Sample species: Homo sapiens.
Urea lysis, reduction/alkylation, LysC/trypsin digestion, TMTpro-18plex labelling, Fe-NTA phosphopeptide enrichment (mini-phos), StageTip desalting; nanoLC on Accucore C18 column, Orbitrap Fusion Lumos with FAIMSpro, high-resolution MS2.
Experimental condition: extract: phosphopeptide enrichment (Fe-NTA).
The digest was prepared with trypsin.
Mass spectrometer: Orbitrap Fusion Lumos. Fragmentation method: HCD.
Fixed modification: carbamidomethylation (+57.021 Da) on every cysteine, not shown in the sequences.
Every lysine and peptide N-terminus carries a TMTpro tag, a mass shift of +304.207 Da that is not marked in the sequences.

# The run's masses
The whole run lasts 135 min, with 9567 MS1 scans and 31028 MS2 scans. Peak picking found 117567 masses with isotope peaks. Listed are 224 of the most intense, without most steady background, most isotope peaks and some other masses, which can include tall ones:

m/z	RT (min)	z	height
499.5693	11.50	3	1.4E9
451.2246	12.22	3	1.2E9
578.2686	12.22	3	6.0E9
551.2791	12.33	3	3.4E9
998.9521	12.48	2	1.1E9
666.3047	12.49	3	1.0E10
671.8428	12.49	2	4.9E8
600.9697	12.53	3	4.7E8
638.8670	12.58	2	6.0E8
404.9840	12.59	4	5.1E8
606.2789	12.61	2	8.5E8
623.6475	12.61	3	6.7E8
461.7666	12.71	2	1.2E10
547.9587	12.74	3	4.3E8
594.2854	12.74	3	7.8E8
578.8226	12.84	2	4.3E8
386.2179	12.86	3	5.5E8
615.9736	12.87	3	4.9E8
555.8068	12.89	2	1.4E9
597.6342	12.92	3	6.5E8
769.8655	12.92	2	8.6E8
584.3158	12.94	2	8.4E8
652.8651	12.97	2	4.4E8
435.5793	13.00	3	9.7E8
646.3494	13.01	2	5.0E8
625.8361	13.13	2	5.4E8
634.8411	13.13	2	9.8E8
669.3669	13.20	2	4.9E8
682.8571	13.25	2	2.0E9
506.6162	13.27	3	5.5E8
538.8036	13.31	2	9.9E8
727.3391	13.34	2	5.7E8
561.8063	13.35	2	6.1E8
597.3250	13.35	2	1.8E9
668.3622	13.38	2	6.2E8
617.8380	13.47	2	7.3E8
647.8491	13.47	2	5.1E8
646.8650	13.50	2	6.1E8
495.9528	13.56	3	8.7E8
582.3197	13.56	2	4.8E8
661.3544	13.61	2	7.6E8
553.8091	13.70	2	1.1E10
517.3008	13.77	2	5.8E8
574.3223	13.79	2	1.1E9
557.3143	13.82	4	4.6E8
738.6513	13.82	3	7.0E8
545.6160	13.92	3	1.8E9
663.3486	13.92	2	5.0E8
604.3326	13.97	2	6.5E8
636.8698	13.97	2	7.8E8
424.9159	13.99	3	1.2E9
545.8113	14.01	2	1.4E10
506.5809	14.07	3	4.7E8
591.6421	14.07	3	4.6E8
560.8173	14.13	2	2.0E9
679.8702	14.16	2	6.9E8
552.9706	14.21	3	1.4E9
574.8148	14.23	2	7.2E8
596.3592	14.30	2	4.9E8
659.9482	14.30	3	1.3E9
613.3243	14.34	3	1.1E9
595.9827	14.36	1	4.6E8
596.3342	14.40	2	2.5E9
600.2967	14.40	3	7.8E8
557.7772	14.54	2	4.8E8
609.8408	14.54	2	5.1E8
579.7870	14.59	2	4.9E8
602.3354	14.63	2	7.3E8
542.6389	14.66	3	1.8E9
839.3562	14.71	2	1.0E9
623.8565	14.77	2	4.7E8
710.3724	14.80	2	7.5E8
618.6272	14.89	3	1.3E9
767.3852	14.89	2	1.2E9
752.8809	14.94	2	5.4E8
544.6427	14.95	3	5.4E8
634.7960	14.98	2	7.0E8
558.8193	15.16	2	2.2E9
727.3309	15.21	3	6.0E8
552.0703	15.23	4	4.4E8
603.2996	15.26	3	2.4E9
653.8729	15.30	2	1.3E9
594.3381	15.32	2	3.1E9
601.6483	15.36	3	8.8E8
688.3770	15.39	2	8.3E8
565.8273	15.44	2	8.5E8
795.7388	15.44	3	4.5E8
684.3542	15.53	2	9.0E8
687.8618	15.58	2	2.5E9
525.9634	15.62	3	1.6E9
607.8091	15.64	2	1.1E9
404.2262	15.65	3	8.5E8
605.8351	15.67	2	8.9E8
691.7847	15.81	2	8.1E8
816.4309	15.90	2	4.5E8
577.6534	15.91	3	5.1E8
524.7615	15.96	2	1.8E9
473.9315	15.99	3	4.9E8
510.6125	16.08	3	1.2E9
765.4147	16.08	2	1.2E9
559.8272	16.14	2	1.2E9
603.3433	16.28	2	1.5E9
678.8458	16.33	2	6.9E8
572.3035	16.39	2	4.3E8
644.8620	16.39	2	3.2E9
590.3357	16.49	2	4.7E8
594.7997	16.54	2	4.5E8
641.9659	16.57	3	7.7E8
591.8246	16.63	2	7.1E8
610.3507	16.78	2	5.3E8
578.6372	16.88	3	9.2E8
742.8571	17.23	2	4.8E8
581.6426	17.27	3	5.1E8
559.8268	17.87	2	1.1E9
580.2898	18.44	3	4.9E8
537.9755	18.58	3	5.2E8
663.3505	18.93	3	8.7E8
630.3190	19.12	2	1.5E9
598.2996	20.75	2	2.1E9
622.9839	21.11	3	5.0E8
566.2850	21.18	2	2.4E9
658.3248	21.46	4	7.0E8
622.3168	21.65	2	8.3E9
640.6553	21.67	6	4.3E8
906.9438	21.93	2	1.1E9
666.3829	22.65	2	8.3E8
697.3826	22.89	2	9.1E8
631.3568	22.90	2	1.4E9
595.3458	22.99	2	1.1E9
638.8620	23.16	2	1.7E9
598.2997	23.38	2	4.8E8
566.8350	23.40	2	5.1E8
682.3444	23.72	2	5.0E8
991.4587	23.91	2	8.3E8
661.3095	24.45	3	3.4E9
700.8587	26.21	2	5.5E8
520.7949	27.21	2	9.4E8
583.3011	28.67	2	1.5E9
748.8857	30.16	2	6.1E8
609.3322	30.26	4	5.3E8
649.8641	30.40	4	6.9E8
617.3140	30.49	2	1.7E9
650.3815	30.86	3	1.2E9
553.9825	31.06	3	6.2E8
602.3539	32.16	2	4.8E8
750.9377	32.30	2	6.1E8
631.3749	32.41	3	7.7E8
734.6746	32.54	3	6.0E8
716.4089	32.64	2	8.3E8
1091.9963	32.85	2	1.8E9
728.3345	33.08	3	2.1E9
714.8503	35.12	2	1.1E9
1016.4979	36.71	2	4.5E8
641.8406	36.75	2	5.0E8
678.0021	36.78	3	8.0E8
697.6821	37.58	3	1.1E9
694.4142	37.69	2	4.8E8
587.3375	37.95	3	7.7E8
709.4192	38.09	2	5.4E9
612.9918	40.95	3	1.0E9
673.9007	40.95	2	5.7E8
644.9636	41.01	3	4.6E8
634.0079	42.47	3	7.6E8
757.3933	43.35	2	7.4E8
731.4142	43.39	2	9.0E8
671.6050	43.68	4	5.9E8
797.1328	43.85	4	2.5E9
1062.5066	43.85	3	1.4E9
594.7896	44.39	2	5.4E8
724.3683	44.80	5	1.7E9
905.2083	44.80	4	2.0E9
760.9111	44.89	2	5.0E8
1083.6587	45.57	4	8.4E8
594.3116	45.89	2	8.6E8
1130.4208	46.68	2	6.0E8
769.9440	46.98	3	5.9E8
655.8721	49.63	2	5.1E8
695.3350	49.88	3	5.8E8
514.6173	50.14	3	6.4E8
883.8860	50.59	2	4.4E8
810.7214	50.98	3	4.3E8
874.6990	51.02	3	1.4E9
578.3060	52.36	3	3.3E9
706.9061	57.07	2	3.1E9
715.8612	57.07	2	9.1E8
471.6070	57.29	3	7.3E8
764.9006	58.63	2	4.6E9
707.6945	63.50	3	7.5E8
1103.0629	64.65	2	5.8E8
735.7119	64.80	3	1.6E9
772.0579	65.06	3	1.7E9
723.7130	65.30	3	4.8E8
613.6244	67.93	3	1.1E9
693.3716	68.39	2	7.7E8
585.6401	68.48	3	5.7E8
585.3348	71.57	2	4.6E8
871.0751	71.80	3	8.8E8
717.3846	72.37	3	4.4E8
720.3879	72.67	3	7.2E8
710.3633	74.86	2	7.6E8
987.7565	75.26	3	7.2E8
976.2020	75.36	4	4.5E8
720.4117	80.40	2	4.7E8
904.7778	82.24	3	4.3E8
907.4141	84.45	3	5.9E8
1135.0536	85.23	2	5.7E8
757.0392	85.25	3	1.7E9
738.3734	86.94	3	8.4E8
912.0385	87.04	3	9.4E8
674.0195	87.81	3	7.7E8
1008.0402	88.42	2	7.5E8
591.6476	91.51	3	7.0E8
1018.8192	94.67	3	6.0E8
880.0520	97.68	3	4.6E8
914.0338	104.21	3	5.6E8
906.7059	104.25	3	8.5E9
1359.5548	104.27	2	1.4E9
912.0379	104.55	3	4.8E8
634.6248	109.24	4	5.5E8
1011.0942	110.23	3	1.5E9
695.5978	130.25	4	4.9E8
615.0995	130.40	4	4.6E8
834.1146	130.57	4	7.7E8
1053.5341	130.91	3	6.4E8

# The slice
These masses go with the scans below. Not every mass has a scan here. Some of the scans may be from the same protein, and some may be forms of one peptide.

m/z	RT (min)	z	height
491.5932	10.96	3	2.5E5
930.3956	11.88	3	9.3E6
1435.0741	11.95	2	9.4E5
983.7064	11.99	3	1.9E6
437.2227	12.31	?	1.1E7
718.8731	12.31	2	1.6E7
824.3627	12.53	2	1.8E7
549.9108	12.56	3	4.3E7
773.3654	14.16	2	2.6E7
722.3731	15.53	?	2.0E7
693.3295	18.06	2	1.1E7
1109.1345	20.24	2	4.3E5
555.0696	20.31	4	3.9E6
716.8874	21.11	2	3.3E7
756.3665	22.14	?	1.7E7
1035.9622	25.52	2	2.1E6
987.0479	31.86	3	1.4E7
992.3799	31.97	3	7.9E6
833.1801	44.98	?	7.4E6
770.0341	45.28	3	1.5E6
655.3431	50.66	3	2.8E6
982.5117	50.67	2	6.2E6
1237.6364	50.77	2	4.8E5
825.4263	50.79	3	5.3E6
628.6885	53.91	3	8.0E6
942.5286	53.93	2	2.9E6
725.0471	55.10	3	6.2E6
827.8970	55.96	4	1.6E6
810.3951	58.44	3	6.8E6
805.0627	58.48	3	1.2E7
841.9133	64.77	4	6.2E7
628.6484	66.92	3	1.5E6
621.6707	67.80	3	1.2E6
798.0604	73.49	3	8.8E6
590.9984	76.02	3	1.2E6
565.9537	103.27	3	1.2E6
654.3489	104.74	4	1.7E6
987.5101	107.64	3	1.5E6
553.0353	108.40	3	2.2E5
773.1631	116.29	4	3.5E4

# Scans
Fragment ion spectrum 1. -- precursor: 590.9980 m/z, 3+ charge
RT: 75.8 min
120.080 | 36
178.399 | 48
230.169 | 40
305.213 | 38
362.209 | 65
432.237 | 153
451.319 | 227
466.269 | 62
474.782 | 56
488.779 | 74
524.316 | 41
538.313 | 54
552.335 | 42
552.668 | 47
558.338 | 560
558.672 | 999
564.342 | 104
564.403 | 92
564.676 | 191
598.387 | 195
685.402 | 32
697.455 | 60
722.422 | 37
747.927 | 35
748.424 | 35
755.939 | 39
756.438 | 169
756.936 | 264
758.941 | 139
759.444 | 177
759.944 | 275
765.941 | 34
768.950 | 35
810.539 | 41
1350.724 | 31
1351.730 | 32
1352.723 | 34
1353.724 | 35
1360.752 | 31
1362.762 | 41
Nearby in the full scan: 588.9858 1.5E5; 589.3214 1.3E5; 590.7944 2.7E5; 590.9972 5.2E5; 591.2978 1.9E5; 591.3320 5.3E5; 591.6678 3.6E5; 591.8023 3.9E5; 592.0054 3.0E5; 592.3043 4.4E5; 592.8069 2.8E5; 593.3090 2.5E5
Best match: FRDAS(+79.97)LVFK, probability 0.99
Source protein: ATP-binding cassette sub-family E member 1 (ABCE1, P61221)
Ion assignments:
p-H3PO4^3 13C 558.672
p-H3PO4^3 558.338
y1 451.319
y2 598.387
b5-H3PO4^2 432.237
b6-H3PO4^2 488.779
b3^2 362.209
y3 697.455
b7-H3PO4^2 538.313
y4 810.539
intact tag 305.213
imm F 120.080

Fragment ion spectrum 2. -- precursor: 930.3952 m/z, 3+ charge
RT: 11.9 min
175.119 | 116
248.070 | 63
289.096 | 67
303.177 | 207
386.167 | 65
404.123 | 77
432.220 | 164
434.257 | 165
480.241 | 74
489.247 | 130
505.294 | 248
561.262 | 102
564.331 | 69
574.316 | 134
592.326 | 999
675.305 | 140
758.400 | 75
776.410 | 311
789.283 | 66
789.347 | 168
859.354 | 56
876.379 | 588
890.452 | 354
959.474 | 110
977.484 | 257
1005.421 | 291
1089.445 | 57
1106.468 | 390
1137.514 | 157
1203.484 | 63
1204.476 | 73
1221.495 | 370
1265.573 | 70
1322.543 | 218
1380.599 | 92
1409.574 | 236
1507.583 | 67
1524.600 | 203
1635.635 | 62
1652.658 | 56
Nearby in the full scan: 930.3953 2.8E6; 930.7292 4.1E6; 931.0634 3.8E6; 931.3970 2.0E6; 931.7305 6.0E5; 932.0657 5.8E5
Best match: EASPSNSCQDSTDTESNNEEQR, probability 0.99
Source protein: DNA-binding protein Ikaros (IKZF1, Q13422)
Ion assignments:
b3 592.326
y7 876.379
y9 1106.468
y10 1221.495
b6 890.452
b5 776.410
y8 1005.421
b7 977.484
b2 505.294
y12 1409.574
y11 1322.543
y2 303.177
y13 1524.600
y6 789.347
b1 434.257
y3 432.220
b8 1137.514
y5 675.305
b3-H2O 574.316
y1 175.119
b7-H2O 959.474
y4 561.262
b10 1380.599
int(CQD) 404.123
b5-H2O 758.400
y10-NH3 1204.476
b9 1265.573
a3 564.331
y13-NH3 1507.583
int(CQ) 289.096
int(SPSN) 386.167
y10-H2O 1203.484
int(SC) 248.070
y14-NH3 1635.635
y9-NH3 1089.445
y14 1652.658
y7-NH3 859.354

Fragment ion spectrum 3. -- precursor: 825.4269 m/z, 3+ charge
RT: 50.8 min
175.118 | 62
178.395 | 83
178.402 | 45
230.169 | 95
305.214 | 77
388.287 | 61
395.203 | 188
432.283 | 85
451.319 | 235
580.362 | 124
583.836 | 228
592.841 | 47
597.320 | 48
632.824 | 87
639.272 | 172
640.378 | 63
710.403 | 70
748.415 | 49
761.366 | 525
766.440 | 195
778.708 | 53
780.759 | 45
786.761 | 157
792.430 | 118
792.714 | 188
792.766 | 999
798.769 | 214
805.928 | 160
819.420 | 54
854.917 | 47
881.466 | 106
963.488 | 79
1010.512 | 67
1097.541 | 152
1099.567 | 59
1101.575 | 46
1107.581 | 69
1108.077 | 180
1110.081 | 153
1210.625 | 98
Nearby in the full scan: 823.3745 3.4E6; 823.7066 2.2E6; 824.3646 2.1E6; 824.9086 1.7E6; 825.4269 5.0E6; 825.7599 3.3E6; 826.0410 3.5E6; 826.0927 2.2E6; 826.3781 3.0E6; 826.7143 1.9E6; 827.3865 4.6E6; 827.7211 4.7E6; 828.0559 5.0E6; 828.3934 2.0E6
Best match: KGS(+79.97)STDISEDWEK, probability 0.90; else KGSS(+79.97)TDISEDWEK, probability 0.05
Source protein: BSD domain-containing protein 1 (BSDC1, Q9NW68)
Ion assignments, assuming the first:
p-H3PO4^3 792.766
y1 451.319
b6-H3PO4^2 583.836
y3 766.440
b10-H3PO4^2 805.928
y6 1097.541
y2 580.362
y4 881.466
y7 1210.625
b6^2 632.824
b3-H3PO4^2 432.283
b12-H3PO4^2 963.488
intact tag 305.214
y5 1010.512
b7-H3PO4^2 640.378
p-H2O^3 819.420
b9-H3PO4^2 748.415
b10^2 854.917

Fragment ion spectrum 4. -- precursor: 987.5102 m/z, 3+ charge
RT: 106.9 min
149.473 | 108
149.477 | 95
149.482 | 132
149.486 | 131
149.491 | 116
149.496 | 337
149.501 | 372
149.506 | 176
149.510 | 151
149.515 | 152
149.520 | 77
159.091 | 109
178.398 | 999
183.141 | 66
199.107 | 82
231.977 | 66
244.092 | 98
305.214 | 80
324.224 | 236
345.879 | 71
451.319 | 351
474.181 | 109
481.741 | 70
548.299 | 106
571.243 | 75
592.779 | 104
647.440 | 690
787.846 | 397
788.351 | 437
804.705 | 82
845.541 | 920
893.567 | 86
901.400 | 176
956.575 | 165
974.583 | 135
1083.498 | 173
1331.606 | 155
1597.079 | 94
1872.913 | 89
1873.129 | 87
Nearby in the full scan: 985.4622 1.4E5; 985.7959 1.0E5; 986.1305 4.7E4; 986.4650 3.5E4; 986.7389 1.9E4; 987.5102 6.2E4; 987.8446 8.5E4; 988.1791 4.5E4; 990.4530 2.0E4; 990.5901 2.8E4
Best match: SSS(+79.97)PSASLTENELLWEPTPVK, probability 0.65; else SS(+79.97)SPSASLTENELLWEPTPVK, probability 0.15; else SSSPS(+79.97)ASLTENELLWEPTPVK, probability 0.05
Source protein: a variant or close relative of Histone-lysine N-methyltransferase NSD2 (NSD2, O96028)
Ion assignments, assuming the first:
y5 845.541
y3 647.440
y1 451.319
y3^2 324.224
b6 901.400
b8-H2O 1083.498
y6-H2O 956.575
b10 1331.606
y6 974.583
int(TENE) 474.181
imm W 159.091
b3-H3PO4 548.299
intact tag 305.214

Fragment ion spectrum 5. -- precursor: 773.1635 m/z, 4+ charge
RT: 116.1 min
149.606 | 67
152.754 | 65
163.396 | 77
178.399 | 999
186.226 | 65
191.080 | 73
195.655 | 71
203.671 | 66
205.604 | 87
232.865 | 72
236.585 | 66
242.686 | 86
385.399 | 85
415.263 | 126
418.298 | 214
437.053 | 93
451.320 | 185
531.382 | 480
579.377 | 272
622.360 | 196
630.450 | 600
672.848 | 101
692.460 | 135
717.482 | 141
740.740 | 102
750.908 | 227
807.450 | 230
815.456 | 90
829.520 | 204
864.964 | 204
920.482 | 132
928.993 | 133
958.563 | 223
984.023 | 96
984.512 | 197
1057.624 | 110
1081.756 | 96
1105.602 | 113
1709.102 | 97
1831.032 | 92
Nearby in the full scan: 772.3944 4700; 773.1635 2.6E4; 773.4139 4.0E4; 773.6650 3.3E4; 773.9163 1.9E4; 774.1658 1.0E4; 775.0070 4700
Best match: ILVSCNNQQDLQEWVEHLQK, probability 0.99
Source protein: Rho guanine nucleotide exchange factor 7 (ARHGEF7, Q14155)
Ion assignments:
b3 630.450
b2 531.382
y2 579.377
y10^2 807.450
y9^2 750.908
y5 958.563
b1 418.298
y4 829.520
y11^2 864.964
y13-NH3^2 984.512
y7^2 622.360
y1 451.320
b4 717.482
y3 692.460
y12^2 928.993
y12-NH3^2 920.482
y4^2 415.263
b7 1105.602
y6 1057.624
y13-H2O^2 984.023

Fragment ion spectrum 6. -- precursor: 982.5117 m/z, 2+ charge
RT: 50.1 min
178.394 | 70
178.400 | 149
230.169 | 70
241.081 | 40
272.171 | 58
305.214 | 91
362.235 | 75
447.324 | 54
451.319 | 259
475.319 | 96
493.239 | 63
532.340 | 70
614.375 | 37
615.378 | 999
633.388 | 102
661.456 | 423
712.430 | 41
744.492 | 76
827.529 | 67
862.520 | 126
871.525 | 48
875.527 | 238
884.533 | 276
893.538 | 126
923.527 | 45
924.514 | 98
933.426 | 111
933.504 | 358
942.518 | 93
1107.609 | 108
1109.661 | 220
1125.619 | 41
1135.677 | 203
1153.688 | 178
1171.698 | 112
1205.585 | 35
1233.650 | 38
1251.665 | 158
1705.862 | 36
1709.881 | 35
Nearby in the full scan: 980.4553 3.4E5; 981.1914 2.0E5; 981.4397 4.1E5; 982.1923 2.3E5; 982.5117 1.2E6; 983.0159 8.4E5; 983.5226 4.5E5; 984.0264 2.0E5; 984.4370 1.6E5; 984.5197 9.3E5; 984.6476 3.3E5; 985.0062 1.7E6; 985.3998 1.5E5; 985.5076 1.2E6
Best match: GIGT(+79.97)PPNTT(+79.97)PIK, probability 0.95
Source protein: Histone-lysine N-methyltransferase NSD2 (NSD2, O96028)
Ion assignments:
b4-H3PO4 615.378
y3 661.456
y1 451.319
y8-H3PO4 1153.688
y8 1251.665
b2 475.319
intact tag 305.214
y4-H3PO4 744.492
b1 362.235
b3 532.340
a2 447.324
b7-H3PO4 923.527
b5-H3PO4 712.430
y8-H2O 1233.650
b9-H3PO4 1205.585

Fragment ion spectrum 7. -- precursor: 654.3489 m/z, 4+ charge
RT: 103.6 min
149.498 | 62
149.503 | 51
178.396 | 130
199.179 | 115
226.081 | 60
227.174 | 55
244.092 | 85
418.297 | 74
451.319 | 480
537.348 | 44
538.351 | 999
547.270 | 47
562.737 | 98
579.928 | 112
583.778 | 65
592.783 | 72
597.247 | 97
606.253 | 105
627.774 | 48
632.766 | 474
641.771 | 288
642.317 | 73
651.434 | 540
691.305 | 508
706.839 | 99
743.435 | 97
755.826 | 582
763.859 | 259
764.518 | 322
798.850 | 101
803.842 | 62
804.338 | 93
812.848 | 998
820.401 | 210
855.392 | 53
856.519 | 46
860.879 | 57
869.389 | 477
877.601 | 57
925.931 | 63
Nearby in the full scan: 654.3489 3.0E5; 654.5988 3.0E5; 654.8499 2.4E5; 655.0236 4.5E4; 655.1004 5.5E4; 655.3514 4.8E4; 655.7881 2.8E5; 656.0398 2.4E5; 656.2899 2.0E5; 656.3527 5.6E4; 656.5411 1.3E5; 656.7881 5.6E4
Best match: S(+79.97)NHSAQDSAVENLLLLSK, probability 0.70; else SNHS(+79.97)AQDSAVENLLLLSK, probability 0.25
Source protein: DNA-binding protein Ikaros (IKZF1, Q13422)
Ion assignments, assuming the first:
y2 538.351
b12^2 812.848
b11^2 755.826
y3 651.434
b10^2 691.305
y1 451.319
b13^2 869.389
b9-H2O^2 632.766
y4 764.518
b9^2 641.771
b12-H3PO4^2 763.859
b13-H3PO4^2 820.401
int(LL-CO) 199.179
b8^2 606.253
b11-H3PO4^2 706.839
b7^2 562.737
b8-H2O^2 597.247
b12-NH3^2 804.338
int(QD) 244.092
b10-H3PO4^2 642.317
b9-H3PO4^2 592.783
b14^2 925.931
b12-H2O^2 803.842
b13-NH3^2 860.879
y5 877.601
int(LL) 227.174

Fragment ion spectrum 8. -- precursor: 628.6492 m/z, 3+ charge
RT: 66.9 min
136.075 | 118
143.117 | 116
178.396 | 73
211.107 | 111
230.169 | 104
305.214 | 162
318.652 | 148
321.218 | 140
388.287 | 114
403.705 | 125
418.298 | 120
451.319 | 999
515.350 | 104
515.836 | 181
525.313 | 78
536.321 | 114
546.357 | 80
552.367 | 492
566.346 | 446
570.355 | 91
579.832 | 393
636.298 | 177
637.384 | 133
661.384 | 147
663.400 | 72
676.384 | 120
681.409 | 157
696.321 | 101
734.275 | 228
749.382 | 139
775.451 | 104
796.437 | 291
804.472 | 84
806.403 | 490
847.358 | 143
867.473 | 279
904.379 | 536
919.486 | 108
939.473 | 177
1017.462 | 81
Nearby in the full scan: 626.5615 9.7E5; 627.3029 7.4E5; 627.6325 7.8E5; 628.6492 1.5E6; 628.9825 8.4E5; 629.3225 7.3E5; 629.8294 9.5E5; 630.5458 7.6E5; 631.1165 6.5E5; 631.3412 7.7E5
Best match: S(+79.97)M(+15.99)DLGIADETK, probability 0.99
Source protein: Partitioning defective 3 homolog (PARD3, Q8TEW0)
Ion assignments:
y1 451.319
b5 904.379
y2 552.367
b5-H3PO4 806.403
y4 796.437
y5 867.473
b3 734.275
b3-H3PO4 636.298
intact tag 305.214
y3 681.409
b4 847.358
b4-H3PO4 749.382
b6-H3PO4 919.486
b6 1017.462
y3-H2O 663.400

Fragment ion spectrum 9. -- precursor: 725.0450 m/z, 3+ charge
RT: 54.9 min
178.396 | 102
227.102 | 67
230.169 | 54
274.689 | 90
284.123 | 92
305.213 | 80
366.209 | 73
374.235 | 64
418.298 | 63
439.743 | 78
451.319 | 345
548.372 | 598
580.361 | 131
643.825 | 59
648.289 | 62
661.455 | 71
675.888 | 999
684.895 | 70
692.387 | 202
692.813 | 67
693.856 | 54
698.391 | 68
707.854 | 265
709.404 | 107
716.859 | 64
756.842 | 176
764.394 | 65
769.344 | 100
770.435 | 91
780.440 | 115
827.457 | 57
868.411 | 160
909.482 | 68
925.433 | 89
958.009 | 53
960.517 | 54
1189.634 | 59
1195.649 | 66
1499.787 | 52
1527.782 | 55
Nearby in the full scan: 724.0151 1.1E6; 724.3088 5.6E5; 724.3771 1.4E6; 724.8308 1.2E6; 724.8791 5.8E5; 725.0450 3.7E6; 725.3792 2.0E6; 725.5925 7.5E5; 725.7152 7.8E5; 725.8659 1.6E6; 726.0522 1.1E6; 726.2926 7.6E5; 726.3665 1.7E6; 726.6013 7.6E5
Best match: SRNSFS(+79.97)SYAQLPK, probability 0.60
Ion assignments:
y2 548.372
y1 451.319
b10-H3PO4^2 707.854
p-H3PO4^3 692.387
b10^2 756.842
y2^2 274.689
intact tag 305.213
b5-H2O^2 439.743
b4-H2O^2 366.209
y3 661.455
b9^2 692.813
b11-H3PO4^2 764.394
b8-H2O^2 648.289
b9-H3PO4^2 643.825
b11-H3PO4 1527.782

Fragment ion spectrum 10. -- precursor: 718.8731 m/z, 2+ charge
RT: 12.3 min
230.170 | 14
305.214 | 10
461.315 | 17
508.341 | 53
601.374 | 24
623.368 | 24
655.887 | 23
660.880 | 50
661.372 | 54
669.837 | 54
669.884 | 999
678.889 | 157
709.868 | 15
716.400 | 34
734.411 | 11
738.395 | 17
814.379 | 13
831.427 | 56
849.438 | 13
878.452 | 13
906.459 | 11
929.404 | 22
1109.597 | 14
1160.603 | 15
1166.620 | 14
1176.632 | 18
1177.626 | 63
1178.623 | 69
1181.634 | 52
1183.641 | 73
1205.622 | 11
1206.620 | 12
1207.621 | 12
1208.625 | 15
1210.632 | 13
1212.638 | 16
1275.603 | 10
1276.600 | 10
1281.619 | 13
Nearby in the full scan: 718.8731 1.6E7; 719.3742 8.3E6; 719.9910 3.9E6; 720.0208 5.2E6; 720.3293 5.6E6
Best match: RAS(+79.97)DDGK, probability 0.99
Source protein: RAF proto-oncogene serine/threonine-protein kinase (RAF1, P04049)
Ion assignments:
p-H3PO4^2 669.884
b5-H3PO4 831.427
y2 508.341
b4-H3PO4 716.400
b3-H3PO4 601.374
y3 623.368
b5 929.404
y4 738.395
b1 461.315
p-H2O^2 709.868
y6-H3PO4 878.452
b4 814.379
intact tag 305.214

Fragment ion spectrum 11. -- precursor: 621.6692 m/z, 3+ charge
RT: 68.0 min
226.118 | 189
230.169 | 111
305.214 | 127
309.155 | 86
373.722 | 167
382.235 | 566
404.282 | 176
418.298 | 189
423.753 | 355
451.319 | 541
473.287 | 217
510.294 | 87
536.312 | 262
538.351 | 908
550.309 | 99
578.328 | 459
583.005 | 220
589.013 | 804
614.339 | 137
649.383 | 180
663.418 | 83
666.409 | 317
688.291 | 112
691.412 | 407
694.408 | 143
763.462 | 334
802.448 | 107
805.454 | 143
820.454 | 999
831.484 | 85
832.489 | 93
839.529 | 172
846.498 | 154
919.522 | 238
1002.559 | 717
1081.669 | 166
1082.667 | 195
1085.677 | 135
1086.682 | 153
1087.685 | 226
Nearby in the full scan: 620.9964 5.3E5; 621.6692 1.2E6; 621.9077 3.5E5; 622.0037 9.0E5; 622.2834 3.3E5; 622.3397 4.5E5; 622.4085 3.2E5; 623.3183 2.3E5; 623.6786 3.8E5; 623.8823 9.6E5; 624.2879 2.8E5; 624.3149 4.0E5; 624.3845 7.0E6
Best match: LCIEVT(+79.97)PQSK, probability 0.99
Source protein: ATP-binding cassette sub-family E member 1 (ABCE1, P61221)
Ion assignments:
b4 820.454
y2 538.351
p-H3PO4^3 589.013
b6-H3PO4 1002.559
y4^2 382.235
y1 451.319
b2 578.328
b3 691.412
y5-H3PO4^2 423.753
y4 763.462
y3 666.409
b5 919.522
y6-H3PO4^2 473.287
int(PQ) 226.118
b1 418.298
y3-NH3 649.383
y4-NH3^2 373.722
y5-H3PO4 846.498
intact tag 305.214
b4-H2O 802.448
a3 663.418

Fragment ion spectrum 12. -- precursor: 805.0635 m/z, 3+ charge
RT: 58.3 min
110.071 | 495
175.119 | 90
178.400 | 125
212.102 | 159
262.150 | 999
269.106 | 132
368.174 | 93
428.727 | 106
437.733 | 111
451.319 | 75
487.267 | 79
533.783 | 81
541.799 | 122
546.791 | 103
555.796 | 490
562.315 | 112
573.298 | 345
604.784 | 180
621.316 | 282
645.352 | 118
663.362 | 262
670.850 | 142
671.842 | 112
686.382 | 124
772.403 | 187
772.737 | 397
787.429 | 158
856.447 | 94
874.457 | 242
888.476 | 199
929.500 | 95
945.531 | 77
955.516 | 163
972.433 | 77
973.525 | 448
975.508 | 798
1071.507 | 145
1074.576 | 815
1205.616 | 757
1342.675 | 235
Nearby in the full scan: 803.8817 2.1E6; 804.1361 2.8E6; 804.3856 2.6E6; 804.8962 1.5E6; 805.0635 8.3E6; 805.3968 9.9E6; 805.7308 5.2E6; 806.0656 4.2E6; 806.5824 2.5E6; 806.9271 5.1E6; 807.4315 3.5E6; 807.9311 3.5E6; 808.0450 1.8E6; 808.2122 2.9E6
Best match: S(+79.97)TSTPNVHMVSTTLPVDSR, probability 0.60; else STS(+79.97)TPNVHMVSTTLPVDSR, probability 0.20; else STST(+79.97)PNVHMVSTTLPVDSR, probability 0.10; else ST(+79.97)STPNVHMVSTTLPVDSR, probability 0.10
Source protein: RAF proto-oncogene serine/threonine-protein kinase (RAF1, P04049)
Ion assignments, assuming the first:
y2 262.150
y10 1074.576
y9 975.508
y11 1205.616
imm H 110.071
b8-H3PO4^2 555.796
b7-H3PO4 973.525
p-H3PO4^3 13C 772.737
y5 573.298
b9-H3PO4^2 621.316
b4-H3PO4 663.362
b6-H3PO4 874.457
y12 1342.675
y8 888.476
p-H3PO4^3 772.403
b8^2 604.784
int(PN) 212.102
y7 787.429
b7 1071.507
b10-H3PO4^2 670.850
int(HM) 269.106
y6 686.382
y12^2 671.842
b3-H3PO4 562.315
int(VHM) 368.174
y1 175.119
b6 972.433

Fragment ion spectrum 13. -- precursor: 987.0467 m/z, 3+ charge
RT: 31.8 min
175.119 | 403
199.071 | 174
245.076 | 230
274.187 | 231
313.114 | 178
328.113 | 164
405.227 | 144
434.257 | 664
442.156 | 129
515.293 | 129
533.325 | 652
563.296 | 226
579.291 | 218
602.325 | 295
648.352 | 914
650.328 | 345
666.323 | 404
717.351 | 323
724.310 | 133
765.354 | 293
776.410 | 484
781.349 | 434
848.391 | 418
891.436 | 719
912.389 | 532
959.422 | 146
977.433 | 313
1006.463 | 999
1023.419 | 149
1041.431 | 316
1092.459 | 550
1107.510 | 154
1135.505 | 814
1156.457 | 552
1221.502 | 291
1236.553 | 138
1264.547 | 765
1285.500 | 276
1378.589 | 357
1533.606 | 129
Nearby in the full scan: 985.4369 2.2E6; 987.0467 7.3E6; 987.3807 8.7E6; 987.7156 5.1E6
Best match: EVDQDDEENS(+79.97)EEDEMDSGTM(+15.99)VR, probability 0.55; else EVDQDDEENS(+79.97)EEDEM(+15.99)DSGTMVR, probability 0.40
Source protein: Serine/threonine-protein kinase 4 (STK4, Q13043)
Ion assignments, assuming the first:
b6 1006.463
b3 648.352
b7 1135.505
b8 1264.547
b5 891.436
b1 434.257
b2 533.325
y10 1156.457
y10-CH4SO 1092.459
y8 912.389
b4 776.410
y7 781.349
y8-CH4SO 848.391
y6 666.323
y1 175.119
b9 1378.589
y7-CH4SO 717.351
y9 1041.431
y9-CH4SO 977.433
y6-CH4SO 602.325
y11-CH4SO 1221.502
y11 1285.500
y2 274.187
int(DE) 245.076
y5 579.291
a7 1107.510
y9-H2O 1023.419
a8 1236.553
y5-CH4SO 515.293

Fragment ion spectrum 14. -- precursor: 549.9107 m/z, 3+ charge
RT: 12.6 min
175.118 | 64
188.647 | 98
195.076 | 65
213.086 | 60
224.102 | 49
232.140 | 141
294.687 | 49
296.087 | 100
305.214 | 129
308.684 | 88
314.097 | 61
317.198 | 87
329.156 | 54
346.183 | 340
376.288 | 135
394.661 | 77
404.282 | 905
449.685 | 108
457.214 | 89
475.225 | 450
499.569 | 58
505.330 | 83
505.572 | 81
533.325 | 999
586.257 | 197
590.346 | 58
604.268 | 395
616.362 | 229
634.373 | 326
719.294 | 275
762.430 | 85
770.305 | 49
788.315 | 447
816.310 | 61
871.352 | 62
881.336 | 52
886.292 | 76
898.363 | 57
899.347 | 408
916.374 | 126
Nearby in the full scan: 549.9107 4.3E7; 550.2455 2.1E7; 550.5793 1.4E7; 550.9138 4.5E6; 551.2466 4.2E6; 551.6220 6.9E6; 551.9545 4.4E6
Best match: VETQS(+79.97)DEENGR, probability 0.99
Source protein: DNA-binding protein Ikaros (IKZF1, Q13422)
Ion assignments:
b2 533.325
b1 404.282
y4 475.225
y7-H3PO4 788.315
y5 604.268
y3 346.183
b3 634.373
y6 719.294
b3-H2O 616.362
y5-H2O 586.257
y2 232.140
a1 376.288
intact tag 305.214
y8-H3PO4 916.374
y4-H2O 457.214
b4 762.430
a2 505.330
y7-H3PO4^2 394.661
y7 886.292
y1 175.118
y3-NH3 329.156

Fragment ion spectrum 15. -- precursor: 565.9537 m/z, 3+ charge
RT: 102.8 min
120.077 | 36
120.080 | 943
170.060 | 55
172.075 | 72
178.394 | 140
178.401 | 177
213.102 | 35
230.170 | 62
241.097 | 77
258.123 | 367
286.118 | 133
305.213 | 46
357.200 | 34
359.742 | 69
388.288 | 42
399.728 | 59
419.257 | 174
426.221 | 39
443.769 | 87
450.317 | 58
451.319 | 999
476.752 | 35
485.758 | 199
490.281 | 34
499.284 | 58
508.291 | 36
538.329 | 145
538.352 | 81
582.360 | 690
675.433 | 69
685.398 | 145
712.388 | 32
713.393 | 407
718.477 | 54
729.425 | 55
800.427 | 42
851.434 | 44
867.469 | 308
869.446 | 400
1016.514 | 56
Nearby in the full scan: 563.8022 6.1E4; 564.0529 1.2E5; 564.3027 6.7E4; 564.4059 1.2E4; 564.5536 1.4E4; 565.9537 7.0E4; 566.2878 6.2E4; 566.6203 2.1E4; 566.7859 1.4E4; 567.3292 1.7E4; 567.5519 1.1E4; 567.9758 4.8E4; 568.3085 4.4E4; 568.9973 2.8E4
Best match: GGFFSS(+79.97)FMK, probability 0.98
Source protein: Tyrosine-protein kinase ABL2 (ABL2, P42684)
Ion assignments:
y1 451.319
imm F 120.080
y2 582.360
b4 713.393
b6-H3PO4 869.446
b2 419.257
a3 538.329
a4 685.398
y4-H3PO4^2 399.728
b7-H3PO4 1016.514
y3 729.425
intact tag 305.213
b5 800.427

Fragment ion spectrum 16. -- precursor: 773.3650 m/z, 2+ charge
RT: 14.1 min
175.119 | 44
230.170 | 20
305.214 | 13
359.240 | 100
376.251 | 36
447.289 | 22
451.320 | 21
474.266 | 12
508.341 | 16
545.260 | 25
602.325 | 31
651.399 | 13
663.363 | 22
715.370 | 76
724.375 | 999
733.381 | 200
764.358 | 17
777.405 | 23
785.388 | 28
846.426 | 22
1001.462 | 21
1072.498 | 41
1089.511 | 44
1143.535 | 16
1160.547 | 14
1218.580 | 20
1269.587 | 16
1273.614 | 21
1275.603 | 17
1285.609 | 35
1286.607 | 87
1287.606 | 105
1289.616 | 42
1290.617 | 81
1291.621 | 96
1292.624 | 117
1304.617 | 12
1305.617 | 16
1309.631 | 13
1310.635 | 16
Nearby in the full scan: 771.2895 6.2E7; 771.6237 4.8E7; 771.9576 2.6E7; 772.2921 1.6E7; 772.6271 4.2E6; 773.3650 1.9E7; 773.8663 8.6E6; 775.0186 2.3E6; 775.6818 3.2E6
Best match: AASENS(+79.97)QDALR, probability 0.99
Source protein: DNA-binding protein Ikaros (IKZF1, Q13422)
Ion assignments:
p-H3PO4^2 724.375
y3 359.240
b8-H3PO4 1089.511
y1 175.119
y10-H3PO4 1072.498
b1 376.251
y5 602.325
y7-H3PO4 785.388
b5 777.405
b4 663.363
b6-H3PO4 846.426
b2 447.289
y9-H3PO4 1001.462
p-H2O^2 764.358
b9-H3PO4 1160.547
intact tag 305.214
y4 474.266

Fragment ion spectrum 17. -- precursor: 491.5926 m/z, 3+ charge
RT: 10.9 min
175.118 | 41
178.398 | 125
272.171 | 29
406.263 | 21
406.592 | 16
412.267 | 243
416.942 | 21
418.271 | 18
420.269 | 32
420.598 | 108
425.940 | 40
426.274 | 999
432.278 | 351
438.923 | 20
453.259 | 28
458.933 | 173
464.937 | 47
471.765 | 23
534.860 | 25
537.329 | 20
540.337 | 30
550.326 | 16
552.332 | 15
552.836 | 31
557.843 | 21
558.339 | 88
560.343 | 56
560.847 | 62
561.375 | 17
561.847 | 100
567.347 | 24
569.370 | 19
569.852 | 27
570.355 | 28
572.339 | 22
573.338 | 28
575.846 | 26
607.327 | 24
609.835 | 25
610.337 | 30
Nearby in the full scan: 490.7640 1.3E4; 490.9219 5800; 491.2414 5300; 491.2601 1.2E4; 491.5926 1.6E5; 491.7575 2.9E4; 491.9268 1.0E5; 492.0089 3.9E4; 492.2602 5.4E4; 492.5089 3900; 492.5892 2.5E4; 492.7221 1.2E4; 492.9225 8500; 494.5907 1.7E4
Best match: none found

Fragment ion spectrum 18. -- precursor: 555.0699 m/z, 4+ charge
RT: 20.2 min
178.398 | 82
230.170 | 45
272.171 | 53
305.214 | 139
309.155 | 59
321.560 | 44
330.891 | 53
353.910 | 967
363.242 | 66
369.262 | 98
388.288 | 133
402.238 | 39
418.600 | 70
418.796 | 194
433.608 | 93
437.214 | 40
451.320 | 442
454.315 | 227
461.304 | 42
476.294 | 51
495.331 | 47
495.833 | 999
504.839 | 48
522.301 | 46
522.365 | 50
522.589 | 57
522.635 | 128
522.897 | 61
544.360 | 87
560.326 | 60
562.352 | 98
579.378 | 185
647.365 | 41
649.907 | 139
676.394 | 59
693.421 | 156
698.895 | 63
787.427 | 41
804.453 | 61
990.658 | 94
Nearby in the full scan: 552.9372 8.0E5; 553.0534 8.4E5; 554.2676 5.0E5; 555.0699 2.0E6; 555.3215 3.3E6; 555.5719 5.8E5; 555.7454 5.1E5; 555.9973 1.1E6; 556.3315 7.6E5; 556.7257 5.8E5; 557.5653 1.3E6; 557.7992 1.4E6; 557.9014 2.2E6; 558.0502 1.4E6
Best match: KVAT(+79.97)PPNQNQK, probability 0.99
Source protein: Transmembrane protein 214 (TMEM214, Q6NUQ4)
Ion assignments:
b4-H3PO4^2 495.833
y1 451.320
b3^2 454.315
b2^2 418.796
y2 579.378
y3 693.421
b7-H3PO4^2 649.907
intact tag 305.214
y2-NH3 562.352
b1^2 369.262
b4-H3PO4 990.658
b5-H3PO4^2 544.360
b7^2 698.895
y4-NH3 804.453
y3-NH3 676.394
int(PPN) 309.155
int(PPNQ) 437.214

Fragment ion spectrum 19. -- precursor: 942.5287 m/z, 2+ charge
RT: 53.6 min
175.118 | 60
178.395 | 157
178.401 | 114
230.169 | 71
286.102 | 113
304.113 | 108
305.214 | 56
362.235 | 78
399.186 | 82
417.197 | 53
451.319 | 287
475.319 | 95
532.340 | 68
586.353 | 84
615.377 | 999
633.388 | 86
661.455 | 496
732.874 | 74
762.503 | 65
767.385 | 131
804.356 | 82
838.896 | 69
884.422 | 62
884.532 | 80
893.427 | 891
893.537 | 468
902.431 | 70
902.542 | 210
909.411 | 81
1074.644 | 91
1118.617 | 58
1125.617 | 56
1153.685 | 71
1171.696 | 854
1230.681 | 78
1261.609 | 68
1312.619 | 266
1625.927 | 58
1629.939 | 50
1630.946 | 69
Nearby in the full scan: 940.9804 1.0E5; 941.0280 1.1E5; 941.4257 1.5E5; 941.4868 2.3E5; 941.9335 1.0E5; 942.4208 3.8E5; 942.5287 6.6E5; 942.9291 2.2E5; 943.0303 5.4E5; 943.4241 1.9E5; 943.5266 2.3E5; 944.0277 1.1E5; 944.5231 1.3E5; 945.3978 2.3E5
Relative to scan 6, the neutral mass is about 79.97 Da lighter. The peaks in common include scan 6's b1, b2, b3, y1 and y3. Shifted by that mass: scan 6's y8 to 1171.696.
Best match: GIGT(+79.97)PPNTTPIK, probability 0.99
Source protein: Histone-lysine N-methyltransferase NSD2 (NSD2, O96028)
Ion assignments:
b4-H3PO4 615.377
y8 1171.696
y3 661.455
p-H3PO4^2 893.537
y1 451.319
b2 475.319
y7 1074.644
y8^2 586.353
b1 362.235
y8-H2O 1153.685
b3 532.340
y4 762.503
intact tag 305.214
b9-H3PO4 1125.617

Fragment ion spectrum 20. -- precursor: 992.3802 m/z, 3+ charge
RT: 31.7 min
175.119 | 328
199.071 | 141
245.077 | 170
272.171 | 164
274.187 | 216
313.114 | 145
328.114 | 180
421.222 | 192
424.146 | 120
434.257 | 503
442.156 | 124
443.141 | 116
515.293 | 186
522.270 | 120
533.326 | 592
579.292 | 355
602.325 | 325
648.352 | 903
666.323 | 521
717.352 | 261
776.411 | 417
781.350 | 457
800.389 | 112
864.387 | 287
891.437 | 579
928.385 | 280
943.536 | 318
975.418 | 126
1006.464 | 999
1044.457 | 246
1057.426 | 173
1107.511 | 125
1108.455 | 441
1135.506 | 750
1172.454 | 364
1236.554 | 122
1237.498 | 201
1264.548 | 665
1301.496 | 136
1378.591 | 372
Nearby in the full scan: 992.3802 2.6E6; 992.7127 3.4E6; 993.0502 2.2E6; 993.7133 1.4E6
Best match: EVDQDDEENS(+79.97)EEDEM(+15.99)DSGTM(+15.99)VR, probability 0.99
Source protein: Serine/threonine-protein kinase 4 (STK4, Q13043)
Ion assignments:
b6 1006.464
b3 648.352
b7 1135.506
b8 1264.548
b2 533.326
b5 891.437
y6 666.323
b1 434.257
y7 781.350
y10-CH4SO 1108.455
b4 776.411
b9 1378.591
y10 1172.454
y5 579.292
y1 175.119
y6-CH4SO 602.325
y8-CH4SO 864.387
y8 928.385
y7-CH4SO 717.352
y2 274.187
y11-CH4SO 1237.498
y3 421.222
y5-CH4SO 515.293
y9 1057.426
int(DE) 245.077
y11 1301.496
a7 1107.511
a8 1236.554
y4 522.270

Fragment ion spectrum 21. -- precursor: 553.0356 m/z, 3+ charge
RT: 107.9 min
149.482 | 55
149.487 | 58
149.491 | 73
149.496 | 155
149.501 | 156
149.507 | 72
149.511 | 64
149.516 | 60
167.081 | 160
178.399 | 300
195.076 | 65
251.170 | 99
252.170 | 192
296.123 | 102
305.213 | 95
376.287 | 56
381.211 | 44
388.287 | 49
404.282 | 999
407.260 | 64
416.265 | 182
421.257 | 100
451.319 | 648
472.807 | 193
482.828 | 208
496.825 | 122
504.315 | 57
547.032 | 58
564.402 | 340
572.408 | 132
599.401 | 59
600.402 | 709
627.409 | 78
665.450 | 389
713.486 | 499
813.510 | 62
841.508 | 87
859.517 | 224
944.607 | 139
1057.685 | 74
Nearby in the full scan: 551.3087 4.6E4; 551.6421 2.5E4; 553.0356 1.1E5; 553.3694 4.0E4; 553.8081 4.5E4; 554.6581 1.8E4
Best match: VPVLIS(-18.01)PTLK, probability 0.85
Source protein: Tyrosine-protein kinase ABL2 (ABL2, P42684)
Ion assignments:
b1 404.282
b3 600.402
y1 451.319
b4 713.486
y3 665.450
y2 564.402
y6^2 472.807
y5^2 416.265
int(S(-18.01)P) 167.081
y6 944.607
a3 572.408
intact tag 305.213
y9^2 627.409
y7 1057.685
y5-H2O^2 407.260
y5-H2O 813.510
p-H2O^3 547.032
a1 376.287
int(IS(-18.01)PT) 381.211

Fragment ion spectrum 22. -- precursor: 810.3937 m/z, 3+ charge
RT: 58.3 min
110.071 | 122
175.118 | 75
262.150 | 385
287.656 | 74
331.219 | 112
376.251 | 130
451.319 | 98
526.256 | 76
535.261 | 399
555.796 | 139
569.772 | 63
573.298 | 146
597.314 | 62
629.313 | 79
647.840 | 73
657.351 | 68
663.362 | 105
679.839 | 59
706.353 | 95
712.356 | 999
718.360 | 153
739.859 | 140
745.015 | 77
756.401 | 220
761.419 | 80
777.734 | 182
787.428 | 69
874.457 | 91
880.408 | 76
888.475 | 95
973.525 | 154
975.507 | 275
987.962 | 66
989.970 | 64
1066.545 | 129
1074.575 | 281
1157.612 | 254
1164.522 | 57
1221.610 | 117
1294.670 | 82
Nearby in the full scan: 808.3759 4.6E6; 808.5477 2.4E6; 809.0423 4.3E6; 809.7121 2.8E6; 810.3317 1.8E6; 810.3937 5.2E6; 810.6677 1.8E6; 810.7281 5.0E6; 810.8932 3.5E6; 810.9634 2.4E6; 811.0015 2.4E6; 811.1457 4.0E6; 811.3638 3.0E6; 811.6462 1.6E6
Best match: S(+79.97)TSTPNVHM(+15.99)VSTTLPVDSR, probability 0.35; else STST(+79.97)PNVHM(+15.99)VSTTLPVDSR, probability 0.25; else STS(+79.97)TPNVHM(+15.99)VSTTLPVDSR, probability 0.25; else ST(+79.97)STPNVHM(+15.99)VSTTLPVDSR, probability 0.10
Source protein: RAF proto-oncogene serine/threonine-protein kinase (RAF1, P04049)
Ion assignments, assuming the first:
y2 262.150
y10 1074.575
y9 975.507
y11-CH4SO 1157.612
p-H3PO4^3 777.734
b7-H3PO4 973.525
y5 573.298
b8-H3PO4^2 555.796
imm H 110.071
y11 1221.610
b4-H3PO4 663.362
y8 888.475
b6-H3PO4 874.457
y12-CH4SO 1294.670
b9-H3PO4^2 629.313
y1 175.118
y12-CH4SO^2 647.840
y7 787.428
y12^2 679.839

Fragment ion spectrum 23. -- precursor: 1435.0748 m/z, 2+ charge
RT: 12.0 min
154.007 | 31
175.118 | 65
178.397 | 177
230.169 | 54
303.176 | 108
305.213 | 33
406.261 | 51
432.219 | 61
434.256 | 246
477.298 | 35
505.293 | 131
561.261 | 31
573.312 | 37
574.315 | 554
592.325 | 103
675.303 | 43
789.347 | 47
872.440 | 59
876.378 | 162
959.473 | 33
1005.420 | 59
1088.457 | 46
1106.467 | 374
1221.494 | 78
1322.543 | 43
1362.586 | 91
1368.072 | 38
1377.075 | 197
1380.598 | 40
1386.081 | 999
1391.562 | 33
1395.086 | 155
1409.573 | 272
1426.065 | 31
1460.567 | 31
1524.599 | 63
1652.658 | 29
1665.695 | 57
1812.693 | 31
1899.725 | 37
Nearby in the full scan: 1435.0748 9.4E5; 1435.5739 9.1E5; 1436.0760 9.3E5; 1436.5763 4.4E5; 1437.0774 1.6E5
Best match: EASPS(+79.97)NSCQDSTDTESNNEEQR, probability 0.50; else EAS(+79.97)PSNSCQDSTDTESNNEEQR, probability 0.40; else EASPSNS(+79.97)CQDSTDTESNNEEQR, probability 0.05
Source protein: DNA-binding protein Ikaros (IKZF1, Q13422)
Ion assignments, assuming the first:
p-H3PO4^2 1386.081
b3-H2O 574.315
y9 1106.467
y12 1409.573
b1 434.256
y7 876.378
b2 505.293
y2 303.176
b3 592.325
b10-H3PO4 1362.586
y10 1221.494
y1 175.118
y13 1524.599
y3 432.219
y8 1005.420
b6-H3PO4 872.440
b13-H3PO4 1665.695
a1 406.261
y6 789.347
y9-H2O 1088.457
y11 1322.543
y5 675.303
y16 1899.725
a2 477.298
y12-H2O 1391.562
intact tag 305.213
b7-H3PO4 959.473
p-H2O^2 1426.065
b10 1460.567
y15 1812.693
y4 561.261
y14 1652.658

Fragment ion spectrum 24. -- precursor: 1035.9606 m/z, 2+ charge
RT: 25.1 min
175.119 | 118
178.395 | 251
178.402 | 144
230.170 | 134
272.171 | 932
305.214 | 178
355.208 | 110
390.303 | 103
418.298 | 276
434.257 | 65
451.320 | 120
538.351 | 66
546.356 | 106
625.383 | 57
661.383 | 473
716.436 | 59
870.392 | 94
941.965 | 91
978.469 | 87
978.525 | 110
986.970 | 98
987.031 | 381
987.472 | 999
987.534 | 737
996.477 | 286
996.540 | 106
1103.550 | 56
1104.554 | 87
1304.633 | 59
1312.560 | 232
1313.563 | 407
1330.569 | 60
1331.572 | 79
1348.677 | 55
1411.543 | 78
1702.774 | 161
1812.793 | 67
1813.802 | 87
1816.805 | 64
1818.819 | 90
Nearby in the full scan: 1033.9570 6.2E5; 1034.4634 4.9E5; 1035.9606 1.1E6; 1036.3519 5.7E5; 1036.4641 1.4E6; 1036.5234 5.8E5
Best match: IQDPTEDAEAEDT(+79.97)PR, probability 0.99
Source protein: Histone-lysine N-methyltransferase NSD2 (NSD2, O96028)
Ion assignments:
y2 272.171
b3 661.383
b1 418.298
y12-H3PO4 1312.560
intact tag 305.214
y1 175.119
y3-H3PO4 355.208
b2 546.356
a1 390.303
p-H3PO4^2 986.970
y8-H3PO4 870.392
b7 1103.550

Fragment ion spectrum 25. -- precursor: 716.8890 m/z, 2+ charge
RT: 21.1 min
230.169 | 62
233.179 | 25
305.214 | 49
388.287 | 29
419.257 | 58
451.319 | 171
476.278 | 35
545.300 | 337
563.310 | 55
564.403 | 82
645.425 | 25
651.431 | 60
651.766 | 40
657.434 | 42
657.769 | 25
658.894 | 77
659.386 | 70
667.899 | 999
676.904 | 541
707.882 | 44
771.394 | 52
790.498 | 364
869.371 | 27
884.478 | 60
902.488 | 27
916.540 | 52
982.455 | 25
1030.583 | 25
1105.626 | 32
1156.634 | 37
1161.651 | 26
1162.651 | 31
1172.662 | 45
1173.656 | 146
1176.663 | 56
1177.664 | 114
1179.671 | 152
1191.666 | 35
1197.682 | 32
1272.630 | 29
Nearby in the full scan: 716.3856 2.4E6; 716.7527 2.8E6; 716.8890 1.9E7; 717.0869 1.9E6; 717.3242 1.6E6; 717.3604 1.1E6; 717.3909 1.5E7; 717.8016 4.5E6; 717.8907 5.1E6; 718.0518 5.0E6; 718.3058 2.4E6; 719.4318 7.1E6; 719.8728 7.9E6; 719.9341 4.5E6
Best match: NGS(+79.97)PEIK, probability 0.99
Source protein: Histone-lysine N-methyltransferase NSD2 (NSD2, O96028)
Ion assignments:
p-H3PO4^2 667.899
y4 790.498
b3-H3PO4 545.300
y1 451.319
y2 564.403
b6-H3PO4 884.478
b1 419.257
b5-H3PO4 771.394
y6-H3PO4 916.540
intact tag 305.214
p-H2O^2 707.882
b2 476.278
b5 869.371
b6 982.455

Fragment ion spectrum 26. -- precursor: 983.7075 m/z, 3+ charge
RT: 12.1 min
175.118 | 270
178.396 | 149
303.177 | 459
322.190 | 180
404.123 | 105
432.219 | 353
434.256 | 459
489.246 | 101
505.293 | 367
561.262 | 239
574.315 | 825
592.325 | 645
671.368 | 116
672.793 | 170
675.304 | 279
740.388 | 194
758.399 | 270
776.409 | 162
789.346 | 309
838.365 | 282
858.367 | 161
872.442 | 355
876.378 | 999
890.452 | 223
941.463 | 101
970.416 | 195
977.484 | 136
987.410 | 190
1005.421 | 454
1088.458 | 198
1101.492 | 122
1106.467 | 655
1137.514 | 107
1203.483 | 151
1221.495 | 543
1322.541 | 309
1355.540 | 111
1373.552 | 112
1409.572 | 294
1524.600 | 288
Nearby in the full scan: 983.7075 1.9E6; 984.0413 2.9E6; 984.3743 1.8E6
Relative to scan 2, this peptide measures about 159.94 Da heavier. The peaks in common include that scan's y3, y4, y5, y6, y7, y8, y9 and y10.
Best match: EASPSNSCQDS(+79.97)T(+79.97)DTESNNEEQR, probability 0.75; else EASPS(+79.97)NS(+79.97)CQDSTDTESNNEEQR, probability 0.15
Source protein: DNA-binding protein Ikaros (IKZF1, Q13422)
Ion assignments, assuming the first:
y7 876.378
b3-H2O 574.315
y9 1106.467
b3 592.325
y10 1221.495
b1 434.256
y2 303.177
y8 1005.421
b2 505.293
b6-H2O 872.442
y3 432.219
y6 789.346
y5 675.304
b5-H2O 758.399
y1 175.118
y4 561.262
b6 890.452
y9-H2O 1088.458
y8-H2O 987.410
b5 776.409
y7-H2O 858.367
y10-H2O 1203.483
b7 977.484
b4-H2O 671.368
b8 1137.514
int(CQD) 404.123

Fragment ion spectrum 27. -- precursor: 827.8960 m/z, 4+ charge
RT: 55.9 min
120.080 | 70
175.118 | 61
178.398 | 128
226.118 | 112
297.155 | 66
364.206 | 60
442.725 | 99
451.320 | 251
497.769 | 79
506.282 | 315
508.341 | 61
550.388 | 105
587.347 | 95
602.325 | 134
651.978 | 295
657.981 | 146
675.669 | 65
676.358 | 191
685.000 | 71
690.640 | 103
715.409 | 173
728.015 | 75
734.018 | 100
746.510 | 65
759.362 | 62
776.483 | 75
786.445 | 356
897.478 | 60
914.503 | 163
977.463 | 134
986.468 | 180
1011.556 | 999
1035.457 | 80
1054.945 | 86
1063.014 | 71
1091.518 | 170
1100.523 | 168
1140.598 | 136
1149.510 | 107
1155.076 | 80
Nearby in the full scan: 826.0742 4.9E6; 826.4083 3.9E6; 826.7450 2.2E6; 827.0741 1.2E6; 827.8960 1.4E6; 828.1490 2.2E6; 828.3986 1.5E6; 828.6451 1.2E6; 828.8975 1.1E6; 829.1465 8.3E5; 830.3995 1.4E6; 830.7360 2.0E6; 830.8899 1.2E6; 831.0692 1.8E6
Best match: TGGSS(+79.97)PEALHRPYGCDVEPQALNEAIR, probability 0.50; else TGGS(+79.97)SPEALHRPYGCDVEPQALNEAIR, probability 0.20; else T(+79.97)GGSSPEALHRPYGCDVEPQALNEAIR, probability 0.20
Source protein: Tyrosine-protein kinase ABL2 (ABL2, P42684)
Ion assignments, assuming the first:
y9 1011.556
y7 786.445
y9^2 506.282
b5-H3PO4 676.358
b16-H3PO4^2 986.468
y6 715.409
b18-H3PO4^2 1100.523
y8 914.503
y10 1140.598
y5 602.325
int(PQ) 226.118
b18^2 1149.510
b16^3 690.640
b16^2 1035.457
y20^2 1155.076
y9-NH3^2 497.769
y18^2 1063.014
int(PQA) 297.155
y1 175.118
y8-NH3 897.478

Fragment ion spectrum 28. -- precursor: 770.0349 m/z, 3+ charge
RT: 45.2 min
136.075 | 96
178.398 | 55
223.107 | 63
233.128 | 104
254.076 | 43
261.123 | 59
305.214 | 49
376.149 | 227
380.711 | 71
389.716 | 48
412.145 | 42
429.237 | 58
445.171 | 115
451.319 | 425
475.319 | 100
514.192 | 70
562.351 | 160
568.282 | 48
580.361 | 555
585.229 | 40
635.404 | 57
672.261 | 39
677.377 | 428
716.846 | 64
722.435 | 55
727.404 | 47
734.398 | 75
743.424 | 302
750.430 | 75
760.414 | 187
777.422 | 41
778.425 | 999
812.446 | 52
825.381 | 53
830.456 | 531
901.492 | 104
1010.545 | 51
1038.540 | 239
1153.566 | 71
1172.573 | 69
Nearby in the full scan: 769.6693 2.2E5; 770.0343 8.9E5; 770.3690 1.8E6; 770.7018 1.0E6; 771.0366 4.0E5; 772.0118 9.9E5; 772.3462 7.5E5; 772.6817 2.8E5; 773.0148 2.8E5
Best match: GLSDTPYDSS(+79.97)ASYEK, probability 0.55; else GLSDTPYDS(+79.97)SASYEK, probability 0.45
Source protein: DNA-binding protein Ikaros (IKZF1, Q13422)
Ion assignments, assuming the first:
b5 778.425
y2 580.361
y4 830.456
b4 677.377
y1 451.319
y3 743.424
b7 1038.540
int(PYD) 376.149
b5-H2O 760.414
b3 562.351
y5 901.492
int(PY-CO) 233.128
b2 475.319
imm Y 136.075
a5 750.430
b8 1153.566
y8-H3PO4 1172.573
y10-H3PO4^2 716.846
int(PY) 261.123
y4-H2O 812.446
a7 1010.545
intact tag 305.214

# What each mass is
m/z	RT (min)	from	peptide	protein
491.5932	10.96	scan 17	no label	-
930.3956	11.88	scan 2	EASPSNSCQDSTDTESNNEEQR	IKZF1
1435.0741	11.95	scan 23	EASPS(+79.97)NSCQDSTDTESNNEEQR (site uncertain)	IKZF1
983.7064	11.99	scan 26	EASPSNSCQDS(+79.97)T(+79.97)DTESNNEEQR (site uncertain)	IKZF1
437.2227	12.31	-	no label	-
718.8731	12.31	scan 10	RAS(+79.97)DDGK	RAF1
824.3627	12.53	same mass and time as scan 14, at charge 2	VETQS(+79.97)DEENGR	IKZF1
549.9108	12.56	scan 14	VETQS(+79.97)DEENGR	IKZF1
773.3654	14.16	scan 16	AASENS(+79.97)QDALR	IKZF1
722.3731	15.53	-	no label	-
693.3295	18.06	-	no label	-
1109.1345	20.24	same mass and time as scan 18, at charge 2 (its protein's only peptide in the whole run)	KVAT(+79.97)PPNQNQK	TMEM214 (rests on one peptide)
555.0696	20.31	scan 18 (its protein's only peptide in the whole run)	KVAT(+79.97)PPNQNQK	TMEM214 (rests on one peptide)
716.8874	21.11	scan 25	NGS(+79.97)PEIK	NSD2
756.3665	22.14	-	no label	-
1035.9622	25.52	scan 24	IQDPTEDAEAEDT(+79.97)PR	NSD2
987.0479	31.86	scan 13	EVDQDDEENS(+79.97)EEDEMDSGTM(+15.99)VR (site uncertain)	STK4
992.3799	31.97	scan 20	EVDQDDEENS(+79.97)EEDEM(+15.99)DSGTM(+15.99)VR	STK4
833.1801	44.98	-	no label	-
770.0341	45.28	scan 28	GLSDTPYDSS(+79.97)ASYEK (site uncertain)	IKZF1
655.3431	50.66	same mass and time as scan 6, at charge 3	GIGT(+79.97)PPNTT(+79.97)PIK	NSD2
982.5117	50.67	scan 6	GIGT(+79.97)PPNTT(+79.97)PIK	NSD2
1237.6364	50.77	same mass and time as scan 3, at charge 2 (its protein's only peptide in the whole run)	KGS(+79.97)STDISEDWEK (site uncertain)	BSDC1 (rests on one peptide)
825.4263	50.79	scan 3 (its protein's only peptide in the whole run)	KGS(+79.97)STDISEDWEK (site uncertain)	BSDC1 (rests on one peptide)
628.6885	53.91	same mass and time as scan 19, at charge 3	GIGT(+79.97)PPNTTPIK	NSD2
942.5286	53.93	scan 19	GIGT(+79.97)PPNTTPIK	NSD2
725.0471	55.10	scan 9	SRNSFS(+79.97)SYAQLPK (uncertain)	-
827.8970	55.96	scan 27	TGGSS(+79.97)PEALHRPYGCDVEPQALNEAIR (site uncertain)	ABL2
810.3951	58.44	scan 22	S(+79.97)TSTPNVHM(+15.99)VSTTLPVDSR (site uncertain)	RAF1
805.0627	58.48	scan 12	S(+79.97)TSTPNVHMVSTTLPVDSR (site uncertain)	RAF1
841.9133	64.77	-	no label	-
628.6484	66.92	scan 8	S(+79.97)M(+15.99)DLGIADETK	PARD3
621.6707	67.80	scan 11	LCIEVT(+79.97)PQSK	ABCE1
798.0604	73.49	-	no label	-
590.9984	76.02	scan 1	FRDAS(+79.97)LVFK	ABCE1
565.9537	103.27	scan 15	GGFFSS(+79.97)FMK	ABL2
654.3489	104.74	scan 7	S(+79.97)NHSAQDSAVENLLLLSK (site uncertain)	IKZF1
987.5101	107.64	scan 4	SSS(+79.97)PSASLTENELLWEPTPVK (site uncertain)	a variant or close relative of NSD2
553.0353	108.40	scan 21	VPVLIS(-18.01)PTLK	ABL2
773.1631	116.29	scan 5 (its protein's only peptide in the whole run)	ILVSCNNQQDLQEWVEHLQK	ARHGEF7 (rests on one peptide)

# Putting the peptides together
- Scans 1 and 11: 2 peptides of ATP-binding cassette sub-family E member 1 (ABCE1, P61221). These scans cover residues 37-46 and 324-332 of its 599 residues.
- Scans 2, 7, 14, 16, 23, 26 and 28: 5 peptides of DNA-binding protein Ikaros (IKZF1, Q13422). These scans cover residues 59-69, 287-301, 361-378, 387-408 and 440-450 of its 519 residues.
- Scans 4, 6, 19, 24 and 25: 4 peptides of Histone-lysine N-methyltransferase NSD2 (NSD2, O96028) or of its close relatives.
- Scans 10, 12 and 22: 2 peptides of RAF proto-oncogene serine/threonine-protein kinase (RAF1, P04049). These scans cover residues 41-47 and 257-275 of its 648 residues.
- Scans 15, 21 and 27: 3 peptides of Tyrosine-protein kinase ABL2 (ABL2, P42684). These scans cover residues 68-94, 650-658 and 931-940 of its 1182 residues.